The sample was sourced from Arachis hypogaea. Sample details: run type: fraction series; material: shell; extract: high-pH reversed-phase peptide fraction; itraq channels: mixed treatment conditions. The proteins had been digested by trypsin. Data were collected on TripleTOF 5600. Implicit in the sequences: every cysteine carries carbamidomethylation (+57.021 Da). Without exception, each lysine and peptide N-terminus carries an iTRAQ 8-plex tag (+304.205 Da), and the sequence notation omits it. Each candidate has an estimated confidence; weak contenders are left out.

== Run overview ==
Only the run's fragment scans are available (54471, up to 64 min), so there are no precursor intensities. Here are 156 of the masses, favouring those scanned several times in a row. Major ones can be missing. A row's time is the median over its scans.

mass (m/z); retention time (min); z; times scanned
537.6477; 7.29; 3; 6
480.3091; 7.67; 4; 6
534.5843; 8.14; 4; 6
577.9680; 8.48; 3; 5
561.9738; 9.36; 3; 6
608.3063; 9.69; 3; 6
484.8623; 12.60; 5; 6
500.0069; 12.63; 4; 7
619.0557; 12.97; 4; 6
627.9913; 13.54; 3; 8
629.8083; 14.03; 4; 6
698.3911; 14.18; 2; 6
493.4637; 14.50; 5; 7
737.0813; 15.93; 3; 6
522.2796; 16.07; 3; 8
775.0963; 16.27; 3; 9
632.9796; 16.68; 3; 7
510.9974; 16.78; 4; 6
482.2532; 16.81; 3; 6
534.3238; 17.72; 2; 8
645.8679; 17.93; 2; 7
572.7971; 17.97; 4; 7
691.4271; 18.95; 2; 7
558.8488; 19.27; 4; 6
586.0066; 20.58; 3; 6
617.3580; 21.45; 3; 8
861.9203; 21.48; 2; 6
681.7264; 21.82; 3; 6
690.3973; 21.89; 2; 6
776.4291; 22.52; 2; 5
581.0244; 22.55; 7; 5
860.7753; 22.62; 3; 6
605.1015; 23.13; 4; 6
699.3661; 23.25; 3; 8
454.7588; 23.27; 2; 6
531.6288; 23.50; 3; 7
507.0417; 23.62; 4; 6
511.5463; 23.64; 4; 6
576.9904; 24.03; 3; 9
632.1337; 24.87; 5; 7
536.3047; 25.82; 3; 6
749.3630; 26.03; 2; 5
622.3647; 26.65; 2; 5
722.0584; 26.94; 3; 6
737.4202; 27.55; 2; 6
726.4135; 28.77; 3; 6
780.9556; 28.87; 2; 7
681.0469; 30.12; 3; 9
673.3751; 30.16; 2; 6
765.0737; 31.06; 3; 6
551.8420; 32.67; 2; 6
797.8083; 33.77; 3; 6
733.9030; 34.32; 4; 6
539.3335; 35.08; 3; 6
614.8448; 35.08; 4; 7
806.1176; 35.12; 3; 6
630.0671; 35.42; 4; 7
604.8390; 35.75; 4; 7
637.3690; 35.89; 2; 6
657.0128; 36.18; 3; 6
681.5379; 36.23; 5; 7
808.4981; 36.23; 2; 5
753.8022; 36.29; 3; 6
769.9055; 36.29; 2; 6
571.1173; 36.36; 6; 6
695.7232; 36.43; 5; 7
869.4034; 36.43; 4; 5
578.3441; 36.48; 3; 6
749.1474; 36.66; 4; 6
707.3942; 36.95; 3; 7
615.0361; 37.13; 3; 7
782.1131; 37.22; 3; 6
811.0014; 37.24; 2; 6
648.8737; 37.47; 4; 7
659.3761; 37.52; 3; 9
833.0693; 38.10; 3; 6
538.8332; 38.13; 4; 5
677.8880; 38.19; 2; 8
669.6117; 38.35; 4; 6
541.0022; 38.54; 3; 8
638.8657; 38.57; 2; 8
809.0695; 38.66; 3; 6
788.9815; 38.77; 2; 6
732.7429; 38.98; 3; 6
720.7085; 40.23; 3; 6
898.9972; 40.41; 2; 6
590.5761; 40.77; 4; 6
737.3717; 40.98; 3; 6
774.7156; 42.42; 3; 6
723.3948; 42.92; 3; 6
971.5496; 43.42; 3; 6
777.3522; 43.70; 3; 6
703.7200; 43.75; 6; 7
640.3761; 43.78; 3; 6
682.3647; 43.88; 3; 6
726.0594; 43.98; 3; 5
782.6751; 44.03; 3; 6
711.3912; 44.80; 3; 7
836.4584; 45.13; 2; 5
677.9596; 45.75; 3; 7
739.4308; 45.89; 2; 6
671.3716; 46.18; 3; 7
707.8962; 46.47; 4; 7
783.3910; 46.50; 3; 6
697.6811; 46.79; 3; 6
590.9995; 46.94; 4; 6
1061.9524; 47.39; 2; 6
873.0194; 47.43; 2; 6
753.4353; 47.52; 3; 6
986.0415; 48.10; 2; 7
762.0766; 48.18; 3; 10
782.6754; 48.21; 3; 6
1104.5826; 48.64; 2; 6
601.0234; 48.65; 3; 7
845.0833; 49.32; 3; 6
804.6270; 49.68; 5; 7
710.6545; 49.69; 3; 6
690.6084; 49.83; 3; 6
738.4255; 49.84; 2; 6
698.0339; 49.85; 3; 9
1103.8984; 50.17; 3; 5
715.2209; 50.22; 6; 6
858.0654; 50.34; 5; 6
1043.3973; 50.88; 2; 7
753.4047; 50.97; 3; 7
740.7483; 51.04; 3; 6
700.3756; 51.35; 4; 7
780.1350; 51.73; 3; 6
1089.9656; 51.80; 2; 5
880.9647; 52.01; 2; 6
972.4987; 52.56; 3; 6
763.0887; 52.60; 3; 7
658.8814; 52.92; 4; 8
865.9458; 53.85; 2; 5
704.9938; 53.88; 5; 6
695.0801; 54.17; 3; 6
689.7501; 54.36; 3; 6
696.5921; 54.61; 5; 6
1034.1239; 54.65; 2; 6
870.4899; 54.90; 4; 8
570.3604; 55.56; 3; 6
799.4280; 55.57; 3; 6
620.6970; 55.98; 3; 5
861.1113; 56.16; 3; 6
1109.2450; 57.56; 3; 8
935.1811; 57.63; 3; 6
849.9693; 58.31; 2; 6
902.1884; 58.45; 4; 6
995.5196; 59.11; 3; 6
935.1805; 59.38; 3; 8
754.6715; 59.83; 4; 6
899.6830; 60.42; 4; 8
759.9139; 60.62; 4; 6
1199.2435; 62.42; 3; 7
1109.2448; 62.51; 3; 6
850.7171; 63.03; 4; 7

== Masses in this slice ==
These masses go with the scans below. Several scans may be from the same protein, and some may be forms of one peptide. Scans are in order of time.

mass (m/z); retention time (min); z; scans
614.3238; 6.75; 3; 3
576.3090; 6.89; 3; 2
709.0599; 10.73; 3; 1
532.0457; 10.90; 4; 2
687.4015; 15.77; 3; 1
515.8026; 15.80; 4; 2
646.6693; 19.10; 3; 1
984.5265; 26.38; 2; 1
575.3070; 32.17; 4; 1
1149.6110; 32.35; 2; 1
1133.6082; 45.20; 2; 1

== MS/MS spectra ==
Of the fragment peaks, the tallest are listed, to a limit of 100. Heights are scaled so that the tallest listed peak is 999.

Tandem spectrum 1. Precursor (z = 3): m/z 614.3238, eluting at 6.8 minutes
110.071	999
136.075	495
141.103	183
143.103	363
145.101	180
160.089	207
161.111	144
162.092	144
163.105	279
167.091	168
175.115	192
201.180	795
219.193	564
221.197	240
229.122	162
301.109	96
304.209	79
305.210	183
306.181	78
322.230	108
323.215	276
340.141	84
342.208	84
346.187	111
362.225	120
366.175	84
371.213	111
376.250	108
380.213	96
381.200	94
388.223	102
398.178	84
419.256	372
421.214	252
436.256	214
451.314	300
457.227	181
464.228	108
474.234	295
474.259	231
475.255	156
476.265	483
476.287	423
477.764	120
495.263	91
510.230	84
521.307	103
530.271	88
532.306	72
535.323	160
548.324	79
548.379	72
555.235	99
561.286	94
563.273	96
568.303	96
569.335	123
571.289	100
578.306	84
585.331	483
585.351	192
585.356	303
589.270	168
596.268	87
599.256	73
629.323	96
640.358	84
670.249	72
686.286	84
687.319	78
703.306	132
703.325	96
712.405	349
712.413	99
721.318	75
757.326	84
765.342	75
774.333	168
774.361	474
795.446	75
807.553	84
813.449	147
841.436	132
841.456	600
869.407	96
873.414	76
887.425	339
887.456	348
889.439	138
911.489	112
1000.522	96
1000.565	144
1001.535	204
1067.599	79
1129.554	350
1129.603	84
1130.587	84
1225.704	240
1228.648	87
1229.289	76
What each peak is: 110.071 = immonium H, 346.187 = y3, 366.175 = internal-HVE, 419.256 = b1, 474.234 = y4, 477.764 = b6++, 585.331 = a3, 589.270 = y5, 686.286 = y6-NH3, 703.306 = y6, 712.405 = b4, 757.326 = y7-NH3, 774.361 = y7, 813.449 = a5, 841.456 = b5, 869.407 = y8-H2O, 887.425 = y8, 1000.522 = y9, 1067.599 = b7, 1129.554 = y10, 1228.648 = y11
Best hit: NGHVEIIANDQGNR, 99%

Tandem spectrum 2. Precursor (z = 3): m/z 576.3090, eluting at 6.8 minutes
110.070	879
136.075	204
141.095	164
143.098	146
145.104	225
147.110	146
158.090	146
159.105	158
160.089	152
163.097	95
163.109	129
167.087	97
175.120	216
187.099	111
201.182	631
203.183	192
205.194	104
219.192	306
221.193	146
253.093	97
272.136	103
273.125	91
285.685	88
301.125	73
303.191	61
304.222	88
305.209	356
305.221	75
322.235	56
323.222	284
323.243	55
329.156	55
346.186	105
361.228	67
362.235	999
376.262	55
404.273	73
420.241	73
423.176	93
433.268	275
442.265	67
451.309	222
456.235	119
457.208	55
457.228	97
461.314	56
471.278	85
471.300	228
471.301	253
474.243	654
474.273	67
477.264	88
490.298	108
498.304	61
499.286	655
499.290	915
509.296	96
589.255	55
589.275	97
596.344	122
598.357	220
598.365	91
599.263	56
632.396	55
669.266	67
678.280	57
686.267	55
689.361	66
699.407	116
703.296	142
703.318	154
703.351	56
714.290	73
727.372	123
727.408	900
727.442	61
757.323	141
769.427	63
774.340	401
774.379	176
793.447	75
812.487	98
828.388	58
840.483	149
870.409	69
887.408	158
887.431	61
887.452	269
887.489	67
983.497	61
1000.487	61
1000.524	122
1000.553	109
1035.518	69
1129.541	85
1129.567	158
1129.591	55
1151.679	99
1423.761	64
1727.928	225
Compared with scan 1, the neutral mass is about 114.04 Da lighter. Shared peaks include scan 1's y3, y4, y5, y6, y8, y9 and y10. Shifted by that mass: scan 1's b4 to 598.365 (b3 here), b5 to 727.408 (b4 here).
What each peak is: 110.070 = immonium H, 158.090 = y1-NH3, 175.120 = y1, 272.136 = y2-NH3, 329.156 = y3-NH3, 346.186 = y3, 362.235 = b1, 456.235 = y4-H2O, 457.208 = y4-NH3, 471.300 = a2, 474.243 = y4, 499.290 = b2, 589.275 = y5, 598.365 = b3, 703.318 = y6, 727.408 = b4, 757.323 = y7-NH3, 774.340 = y7, 840.483 = b5, 870.409 = y8-NH3, 887.431 = y8, 983.497 = y9-NH3, 1000.524 = y9, 1129.567 = y10
Best hit: GHVEIIANDQGNR, 99%

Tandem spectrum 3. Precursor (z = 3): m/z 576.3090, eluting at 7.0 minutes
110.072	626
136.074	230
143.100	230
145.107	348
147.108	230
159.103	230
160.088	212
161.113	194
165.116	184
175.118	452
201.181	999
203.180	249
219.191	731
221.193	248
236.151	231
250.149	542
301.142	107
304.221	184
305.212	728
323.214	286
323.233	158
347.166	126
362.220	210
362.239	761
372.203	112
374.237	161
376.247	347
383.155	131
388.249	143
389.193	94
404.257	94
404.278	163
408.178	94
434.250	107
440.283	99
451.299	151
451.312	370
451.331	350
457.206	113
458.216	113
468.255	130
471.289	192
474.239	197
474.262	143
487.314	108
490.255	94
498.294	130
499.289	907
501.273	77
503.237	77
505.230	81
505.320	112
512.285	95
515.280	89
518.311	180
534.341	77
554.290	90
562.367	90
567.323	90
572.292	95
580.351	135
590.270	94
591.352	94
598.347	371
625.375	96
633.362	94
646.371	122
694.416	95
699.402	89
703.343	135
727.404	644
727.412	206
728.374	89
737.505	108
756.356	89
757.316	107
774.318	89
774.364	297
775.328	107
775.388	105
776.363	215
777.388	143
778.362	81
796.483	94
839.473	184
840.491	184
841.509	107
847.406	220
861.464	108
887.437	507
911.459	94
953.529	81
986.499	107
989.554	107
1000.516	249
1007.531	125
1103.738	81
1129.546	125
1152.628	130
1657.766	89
Same precursor as scan 2 and at about the same time. The peaks in common include scan 2's b2, b4, b5, y1, y4, y8, y9 and y10.
What each peak is: 110.072 = immonium H, 175.118 = y1, 250.149 = b2++, 305.212 = cleaved tag, 362.239 = b1, 471.289 = a2, 474.239 = y4, 499.289 = b2, 580.351 = b3-H2O, 727.404 = b4, 757.316 = y7-NH3, 774.364 = y7, 840.491 = b5, 887.437 = y8, 1000.516 = y9, 1129.546 = y10
Best hit: GHVEIIANDQGNR, 99%

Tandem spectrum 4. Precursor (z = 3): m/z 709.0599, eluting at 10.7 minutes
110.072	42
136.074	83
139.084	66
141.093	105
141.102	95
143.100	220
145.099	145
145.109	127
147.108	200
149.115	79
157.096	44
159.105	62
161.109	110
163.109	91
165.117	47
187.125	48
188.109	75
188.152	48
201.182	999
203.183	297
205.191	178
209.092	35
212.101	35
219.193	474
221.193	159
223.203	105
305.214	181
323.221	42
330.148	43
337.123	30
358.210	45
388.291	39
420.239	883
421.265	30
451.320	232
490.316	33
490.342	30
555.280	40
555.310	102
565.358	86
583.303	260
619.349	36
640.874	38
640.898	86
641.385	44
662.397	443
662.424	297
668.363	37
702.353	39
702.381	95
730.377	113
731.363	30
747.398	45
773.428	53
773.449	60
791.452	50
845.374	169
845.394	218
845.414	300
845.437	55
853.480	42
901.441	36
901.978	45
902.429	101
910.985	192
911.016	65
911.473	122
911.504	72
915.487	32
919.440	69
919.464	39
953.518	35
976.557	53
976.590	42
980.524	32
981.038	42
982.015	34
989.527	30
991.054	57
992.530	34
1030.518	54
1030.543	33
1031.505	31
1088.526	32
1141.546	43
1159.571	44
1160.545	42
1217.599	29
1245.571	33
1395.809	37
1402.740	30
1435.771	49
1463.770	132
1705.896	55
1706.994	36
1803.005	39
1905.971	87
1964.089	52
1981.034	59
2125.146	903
What each peak is: 136.074 = immonium Y, 305.214 = cleaved tag, 420.239 = b1, 451.320 = y1, 555.310 = a2, 565.358 = y2, 583.303 = b2, 640.898 = y6++, 662.424 = y3, 702.381 = a3, 730.377 = b3, 773.449 = y4-H2O, 791.452 = y4, 845.394 = b4, 853.480 = y9++, 902.429 = b5, 1395.809 = y7, 1435.771 = a7, 1463.770 = b7
Best hit: DYFDGKEPNK, 99%

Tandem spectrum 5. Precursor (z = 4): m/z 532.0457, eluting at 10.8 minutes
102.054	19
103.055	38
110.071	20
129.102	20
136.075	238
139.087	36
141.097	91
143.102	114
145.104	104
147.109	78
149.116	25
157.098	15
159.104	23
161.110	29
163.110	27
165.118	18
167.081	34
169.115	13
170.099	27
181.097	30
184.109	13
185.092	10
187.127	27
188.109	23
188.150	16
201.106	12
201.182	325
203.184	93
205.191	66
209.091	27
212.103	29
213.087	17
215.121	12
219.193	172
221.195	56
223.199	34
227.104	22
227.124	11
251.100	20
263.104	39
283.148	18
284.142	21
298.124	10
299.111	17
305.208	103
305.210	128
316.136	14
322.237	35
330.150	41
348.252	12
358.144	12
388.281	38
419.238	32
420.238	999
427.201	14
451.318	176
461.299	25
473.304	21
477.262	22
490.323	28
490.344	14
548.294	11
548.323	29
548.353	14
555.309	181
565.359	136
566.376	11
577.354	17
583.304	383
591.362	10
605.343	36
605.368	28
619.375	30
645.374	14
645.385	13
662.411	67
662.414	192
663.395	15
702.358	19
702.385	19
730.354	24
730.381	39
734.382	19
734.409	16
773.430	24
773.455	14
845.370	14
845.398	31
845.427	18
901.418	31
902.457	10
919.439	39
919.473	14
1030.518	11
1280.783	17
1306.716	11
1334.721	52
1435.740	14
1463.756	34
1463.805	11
Same neutral mass as scan 4, at another charge and at about the same time. The peaks in common include scan 4's b1, b2, b3, b4, b7, y1, y2 and y3.
What each peak is: 102.054 = immonium E, 136.075 = immonium Y, 184.109 = internal-PN-CO, 209.091 = internal-EP-H2O, 212.103 = internal-PN, 227.104 = internal-EP, 263.104 = internal-FD, 305.210 = cleaved tag, 420.238 = b1, 451.318 = y1, 555.309 = a2, 565.359 = y2, 583.304 = b2, 619.375 = internal-GKE, 645.385 = y3-NH3, 662.414 = y3, 702.385 = a3, 730.381 = b3, 773.455 = y4-H2O, 845.398 = b4, 1280.783 = y6, 1334.721 = b6, 1463.756 = b7
Best hit: DYFDGKEPNK, 99%

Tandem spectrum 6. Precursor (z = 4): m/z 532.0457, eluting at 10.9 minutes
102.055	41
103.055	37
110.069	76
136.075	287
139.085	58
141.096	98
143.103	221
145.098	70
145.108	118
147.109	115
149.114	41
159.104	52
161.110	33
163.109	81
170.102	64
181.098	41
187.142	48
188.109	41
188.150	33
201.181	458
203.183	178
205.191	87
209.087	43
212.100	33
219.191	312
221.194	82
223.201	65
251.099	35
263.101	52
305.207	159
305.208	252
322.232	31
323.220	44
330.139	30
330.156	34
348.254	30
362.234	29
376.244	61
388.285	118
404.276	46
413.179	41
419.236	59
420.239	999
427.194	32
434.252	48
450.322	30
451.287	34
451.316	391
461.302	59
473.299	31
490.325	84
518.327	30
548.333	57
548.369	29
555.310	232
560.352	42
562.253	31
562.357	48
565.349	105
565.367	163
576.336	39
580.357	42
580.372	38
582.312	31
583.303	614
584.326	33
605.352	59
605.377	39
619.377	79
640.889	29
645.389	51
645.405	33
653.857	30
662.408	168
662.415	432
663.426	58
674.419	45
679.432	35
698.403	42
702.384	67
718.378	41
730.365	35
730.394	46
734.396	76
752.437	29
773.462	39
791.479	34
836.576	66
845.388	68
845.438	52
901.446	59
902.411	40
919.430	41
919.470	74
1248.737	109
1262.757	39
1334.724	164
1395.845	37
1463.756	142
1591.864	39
The same precursor as scan 5 and at about the same time. Shared peaks include that scan's b2, b3, b4, b6, b7, y1, y2 and y3.
What each peak is: 102.055 = immonium E, 136.075 = immonium Y, 263.101 = internal-FD, 420.239 = b1, 451.316 = y1, 490.325 = internal-GK, 548.333 = y2-NH3, 555.310 = a2, 565.367 = y2, 583.303 = b2, 605.352 = internal-DGK, 640.889 = y6++, 645.389 = y3-NH3, 662.415 = y3, 698.403 = y7++, 702.384 = a3, 730.365 = b3, 734.396 = internal-DGKE, 845.388 = b4, 902.411 = b5, 1262.757 = y6-H2O, 1334.724 = b6, 1463.756 = b7
Best hit: DYFDGKEPNK, 99%

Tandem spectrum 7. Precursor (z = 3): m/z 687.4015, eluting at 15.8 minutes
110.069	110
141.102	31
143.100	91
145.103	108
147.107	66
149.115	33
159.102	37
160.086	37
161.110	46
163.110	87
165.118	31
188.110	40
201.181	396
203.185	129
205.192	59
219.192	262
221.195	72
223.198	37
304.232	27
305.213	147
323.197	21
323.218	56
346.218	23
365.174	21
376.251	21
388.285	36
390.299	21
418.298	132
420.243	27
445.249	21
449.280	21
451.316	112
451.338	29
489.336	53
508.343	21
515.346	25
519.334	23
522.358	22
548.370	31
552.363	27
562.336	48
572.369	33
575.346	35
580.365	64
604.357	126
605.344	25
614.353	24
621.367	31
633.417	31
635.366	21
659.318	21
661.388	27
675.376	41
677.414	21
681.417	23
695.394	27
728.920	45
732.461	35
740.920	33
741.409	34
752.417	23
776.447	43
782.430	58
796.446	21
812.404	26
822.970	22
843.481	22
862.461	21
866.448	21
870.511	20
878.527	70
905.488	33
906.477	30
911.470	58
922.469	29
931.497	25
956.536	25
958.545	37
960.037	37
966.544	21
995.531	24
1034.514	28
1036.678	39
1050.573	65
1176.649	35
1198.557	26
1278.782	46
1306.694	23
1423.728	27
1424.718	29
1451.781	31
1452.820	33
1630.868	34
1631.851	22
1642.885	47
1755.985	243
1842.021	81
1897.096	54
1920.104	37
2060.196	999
What each peak is: 305.213 = cleaved tag, 390.299 = a1, 418.298 = b1, 451.316 = y1, 489.336 = b2, 580.365 = y2, 604.357 = b3, 695.394 = y3, 728.920 = y7++, 740.920 = b8++, 782.430 = y4, 796.446 = b9-H2O++, 911.470 = y5, 1036.678 = b4, 1278.782 = b6, 1642.885 = y9, 2060.196 = p
Best hit: LADKLESDEK, 90%

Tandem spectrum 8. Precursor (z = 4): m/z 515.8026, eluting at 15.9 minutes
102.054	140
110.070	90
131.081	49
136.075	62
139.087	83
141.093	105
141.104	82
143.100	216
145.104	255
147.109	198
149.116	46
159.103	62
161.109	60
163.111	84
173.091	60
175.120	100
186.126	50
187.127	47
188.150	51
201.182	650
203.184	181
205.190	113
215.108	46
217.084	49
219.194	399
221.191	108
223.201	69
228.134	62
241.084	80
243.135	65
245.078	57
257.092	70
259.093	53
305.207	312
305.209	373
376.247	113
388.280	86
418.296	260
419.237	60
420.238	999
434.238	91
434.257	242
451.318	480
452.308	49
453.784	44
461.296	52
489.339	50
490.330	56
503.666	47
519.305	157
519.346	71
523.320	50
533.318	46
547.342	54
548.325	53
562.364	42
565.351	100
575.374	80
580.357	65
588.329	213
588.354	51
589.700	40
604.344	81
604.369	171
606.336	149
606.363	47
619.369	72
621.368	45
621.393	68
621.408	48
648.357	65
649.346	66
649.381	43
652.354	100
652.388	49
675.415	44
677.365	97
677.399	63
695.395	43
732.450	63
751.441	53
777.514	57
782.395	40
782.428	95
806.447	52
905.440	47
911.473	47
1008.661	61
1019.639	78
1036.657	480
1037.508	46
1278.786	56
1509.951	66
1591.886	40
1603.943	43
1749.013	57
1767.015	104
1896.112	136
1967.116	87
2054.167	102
Same neutral mass as scan 7, in a different charge state and at about the same time. Recurring here: scan 7's b3, b4, b6, y1, y2, y3, y4 and y5.
What each peak is: 102.054 = immonium E, 418.296 = b1, 451.318 = y1, 489.339 = b2, 575.374 = b5++, 580.357 = y2, 604.369 = b3, 677.365 = y3-H2O, 695.395 = y3, 782.428 = y4, 911.473 = y5, 1008.661 = a4, 1019.639 = b4-NH3, 1036.657 = b4, 1278.786 = b6, 1591.886 = b9-H2O
Best hit: LADKLESDEK, 99%

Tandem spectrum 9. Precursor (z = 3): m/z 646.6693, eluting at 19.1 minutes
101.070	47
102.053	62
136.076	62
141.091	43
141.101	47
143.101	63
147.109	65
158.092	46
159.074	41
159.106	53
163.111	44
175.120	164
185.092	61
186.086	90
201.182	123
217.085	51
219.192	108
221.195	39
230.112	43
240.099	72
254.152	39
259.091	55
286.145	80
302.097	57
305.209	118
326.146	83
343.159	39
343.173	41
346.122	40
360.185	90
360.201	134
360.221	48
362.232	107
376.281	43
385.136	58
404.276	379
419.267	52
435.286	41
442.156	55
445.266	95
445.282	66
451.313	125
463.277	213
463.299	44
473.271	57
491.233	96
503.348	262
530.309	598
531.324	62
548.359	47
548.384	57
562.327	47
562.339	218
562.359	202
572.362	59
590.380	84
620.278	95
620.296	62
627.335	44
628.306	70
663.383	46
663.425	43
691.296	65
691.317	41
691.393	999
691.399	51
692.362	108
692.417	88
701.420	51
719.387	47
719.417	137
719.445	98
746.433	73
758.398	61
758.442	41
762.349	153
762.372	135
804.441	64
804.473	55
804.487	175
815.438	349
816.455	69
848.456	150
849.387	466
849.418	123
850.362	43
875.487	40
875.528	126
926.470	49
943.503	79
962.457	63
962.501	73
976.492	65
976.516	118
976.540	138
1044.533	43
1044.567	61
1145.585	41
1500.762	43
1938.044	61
What each peak is: 101.070 = immonium Q, 102.053 = immonium E, 158.092 = y1-NH3, 175.120 = y1, 230.112 = internal-SAA, 286.145 = y2-NH3, 305.209 = cleaved tag, 343.173 = y3-NH3, 346.122 = internal-SEE, 360.201 = y3, 376.281 = a1, 404.276 = b1, 491.233 = y4, 503.348 = b2, 572.362 = b3-H2O, 590.380 = b3, 620.278 = y5, 691.317 = y6, 701.420 = b4-H2O, 719.417 = b4, 762.349 = y7, 848.456 = b5, 849.387 = y8, 962.457 = y9, 976.516 = b6
Best hit: VVSEEQLSAAEMGQR, 99%

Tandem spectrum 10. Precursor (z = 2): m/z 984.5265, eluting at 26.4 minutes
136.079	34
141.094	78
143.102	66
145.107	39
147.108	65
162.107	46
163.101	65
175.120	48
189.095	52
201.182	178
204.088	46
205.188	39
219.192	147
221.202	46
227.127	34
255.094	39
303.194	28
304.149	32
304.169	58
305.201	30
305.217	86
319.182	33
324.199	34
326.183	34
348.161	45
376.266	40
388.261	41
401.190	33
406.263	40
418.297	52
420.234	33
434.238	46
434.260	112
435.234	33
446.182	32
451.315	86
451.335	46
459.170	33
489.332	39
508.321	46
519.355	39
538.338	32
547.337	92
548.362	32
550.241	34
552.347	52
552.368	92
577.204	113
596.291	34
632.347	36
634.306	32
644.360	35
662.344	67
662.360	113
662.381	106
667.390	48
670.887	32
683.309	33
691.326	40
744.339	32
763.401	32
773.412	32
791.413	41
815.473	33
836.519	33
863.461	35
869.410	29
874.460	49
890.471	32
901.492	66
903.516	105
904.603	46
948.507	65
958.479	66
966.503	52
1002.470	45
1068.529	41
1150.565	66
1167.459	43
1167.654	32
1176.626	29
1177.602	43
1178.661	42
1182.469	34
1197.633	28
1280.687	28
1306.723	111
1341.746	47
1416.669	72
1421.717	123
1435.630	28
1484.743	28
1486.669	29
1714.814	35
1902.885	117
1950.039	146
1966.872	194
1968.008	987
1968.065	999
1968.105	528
What each peak is: 406.263 = a1, 434.260 = b1, 451.315 = y1, 547.337 = b2, 552.368 = y2, 644.360 = b3-H2O, 662.360 = b3, 667.390 = y3, 773.412 = b4-H2O, 791.413 = b4, 901.492 = y5, 1416.669 = b9, 1421.717 = y9
Best hit: ELN(+0.98)ELYSFDTK, 80%; anything else, 20%

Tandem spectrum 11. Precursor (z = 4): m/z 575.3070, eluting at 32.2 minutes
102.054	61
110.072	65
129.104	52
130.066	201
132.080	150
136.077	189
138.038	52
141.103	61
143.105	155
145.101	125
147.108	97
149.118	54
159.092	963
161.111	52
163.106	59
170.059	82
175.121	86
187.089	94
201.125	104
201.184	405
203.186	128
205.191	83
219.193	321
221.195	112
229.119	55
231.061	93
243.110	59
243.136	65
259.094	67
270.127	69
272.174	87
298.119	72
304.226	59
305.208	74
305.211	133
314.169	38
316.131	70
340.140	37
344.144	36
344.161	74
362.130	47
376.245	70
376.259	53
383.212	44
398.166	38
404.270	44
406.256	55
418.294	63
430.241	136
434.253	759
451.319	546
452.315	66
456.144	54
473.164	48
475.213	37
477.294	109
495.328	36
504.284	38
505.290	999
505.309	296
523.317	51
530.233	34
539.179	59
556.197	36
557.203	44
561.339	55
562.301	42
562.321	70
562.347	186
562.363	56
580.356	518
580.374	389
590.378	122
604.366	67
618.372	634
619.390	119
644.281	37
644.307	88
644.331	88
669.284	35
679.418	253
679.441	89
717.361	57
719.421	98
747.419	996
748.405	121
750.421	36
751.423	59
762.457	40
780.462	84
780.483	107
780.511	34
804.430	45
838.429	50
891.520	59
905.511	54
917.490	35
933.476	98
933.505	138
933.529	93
What each peak is: 102.054 = immonium E, 159.092 = immonium W, 229.119 = internal-LD, 231.061 = internal-DD, 243.110 = internal-NQ, 305.211 = cleaved tag, 314.169 = internal-ALE, 344.144 = internal-LDD, 406.256 = a1, 434.253 = b1, 451.319 = y1, 473.164 = internal-DDNQ, 477.294 = a2, 505.290 = b2, 562.347 = y2-H2O, 580.356 = y2, 590.378 = a3, 618.372 = b3, 679.418 = y3, 719.421 = a4, 747.419 = b4, 762.457 = y4-H2O, 780.483 = y4, 891.520 = y5-NH3, 933.505 = b5
Best hit: EALEWLDDNQTVEK, 99%

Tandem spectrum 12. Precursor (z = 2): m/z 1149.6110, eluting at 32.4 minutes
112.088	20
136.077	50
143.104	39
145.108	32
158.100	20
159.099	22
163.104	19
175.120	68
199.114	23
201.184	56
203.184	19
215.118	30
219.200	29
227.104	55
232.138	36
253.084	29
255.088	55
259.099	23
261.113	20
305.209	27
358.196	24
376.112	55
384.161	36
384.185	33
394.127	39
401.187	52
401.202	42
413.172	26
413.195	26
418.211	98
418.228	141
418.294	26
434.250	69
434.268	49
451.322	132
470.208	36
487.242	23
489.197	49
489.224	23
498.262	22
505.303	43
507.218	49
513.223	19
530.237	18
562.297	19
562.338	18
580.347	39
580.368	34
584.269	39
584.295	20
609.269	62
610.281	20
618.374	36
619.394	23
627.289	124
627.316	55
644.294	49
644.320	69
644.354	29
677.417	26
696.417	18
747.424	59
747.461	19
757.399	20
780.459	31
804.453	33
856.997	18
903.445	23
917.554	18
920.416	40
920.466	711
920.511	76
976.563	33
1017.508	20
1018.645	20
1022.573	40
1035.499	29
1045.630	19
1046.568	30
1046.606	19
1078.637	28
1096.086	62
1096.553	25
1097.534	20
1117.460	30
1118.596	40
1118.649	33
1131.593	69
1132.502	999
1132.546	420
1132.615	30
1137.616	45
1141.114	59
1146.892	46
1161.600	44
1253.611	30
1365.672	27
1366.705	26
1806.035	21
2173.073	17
The same neutral mass as scan 11, at another charge and at about the same time. Shared peaks include that scan's b1, b3, b4, y1 and y2.
What each peak is: 305.209 = cleaved tag, 434.250 = b1, 451.322 = y1, 580.368 = y2, 618.374 = b3, 747.424 = b4, 1022.573 = y6, 1046.568 = b6, 1137.616 = y7, 1141.114 = p-NH3++, 1161.600 = b7
Best hit: EALEWLDDNQTVEK, 90%

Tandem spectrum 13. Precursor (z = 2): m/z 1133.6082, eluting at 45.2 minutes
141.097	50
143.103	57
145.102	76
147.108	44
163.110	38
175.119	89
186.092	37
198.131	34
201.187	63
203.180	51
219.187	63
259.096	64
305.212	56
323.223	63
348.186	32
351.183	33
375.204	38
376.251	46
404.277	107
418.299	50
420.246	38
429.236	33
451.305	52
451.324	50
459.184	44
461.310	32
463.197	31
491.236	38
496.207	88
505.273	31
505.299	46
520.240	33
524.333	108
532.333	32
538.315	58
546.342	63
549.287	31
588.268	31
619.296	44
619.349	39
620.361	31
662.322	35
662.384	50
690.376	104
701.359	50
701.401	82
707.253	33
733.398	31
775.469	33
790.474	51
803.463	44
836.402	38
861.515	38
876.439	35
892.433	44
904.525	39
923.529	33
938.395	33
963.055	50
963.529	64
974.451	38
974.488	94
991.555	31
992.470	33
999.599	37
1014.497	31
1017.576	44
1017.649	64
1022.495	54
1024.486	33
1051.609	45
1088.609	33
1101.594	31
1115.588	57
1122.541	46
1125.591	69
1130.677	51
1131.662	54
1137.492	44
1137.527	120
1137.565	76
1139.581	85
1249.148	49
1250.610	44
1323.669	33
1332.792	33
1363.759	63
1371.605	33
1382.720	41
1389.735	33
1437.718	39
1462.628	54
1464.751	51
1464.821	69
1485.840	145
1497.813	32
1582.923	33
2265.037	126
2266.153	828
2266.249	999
What each peak is: none made
Best hit: unidentified

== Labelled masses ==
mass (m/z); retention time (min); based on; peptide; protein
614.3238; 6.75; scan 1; NGHVEIIANDQGNR; Luminal-binding protein (A0A444ZZY1)
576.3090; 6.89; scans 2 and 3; GHVEIIANDQGNR; Luminal-binding protein (A0A444ZZY1)
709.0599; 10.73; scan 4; DYFDGKEPNK; Luminal-binding protein (A0A444ZZY1)
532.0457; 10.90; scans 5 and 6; DYFDGKEPNK; Luminal-binding protein (A0A444ZZY1)
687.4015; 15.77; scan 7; LADKLESDEK; Luminal-binding protein (A0A444ZZY1)
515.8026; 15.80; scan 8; LADKLESDEK; Luminal-binding protein (A0A444ZZY1)
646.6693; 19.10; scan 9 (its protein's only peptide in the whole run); VVSEEQLSAAEMGQR; BSD domain-containing protein (A0A444ZBT0) (rests on one peptide)
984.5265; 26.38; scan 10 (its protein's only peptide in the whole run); ELN(+0.98)ELYSFDTK (uncertain); Nitrile-specifier protein (A0A444ZBG5), if the peptide is right (rests on one peptide)
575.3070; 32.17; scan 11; EALEWLDDNQTVEK; Luminal-binding protein (A0A444ZZY1)
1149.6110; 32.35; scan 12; EALEWLDDNQTVEK; Luminal-binding protein (A0A444ZZY1)
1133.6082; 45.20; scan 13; not assigned; -

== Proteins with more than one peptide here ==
- Scans 1, 2, 3, 4, 5, 6, 7, 8, 11 and 12: 5 peptides of Luminal-binding protein (Ahy_B03g064609, A0A444ZZY1). These scans cover residues 54-67, 383-392, 590-599 and 608-621 of its 668 residues.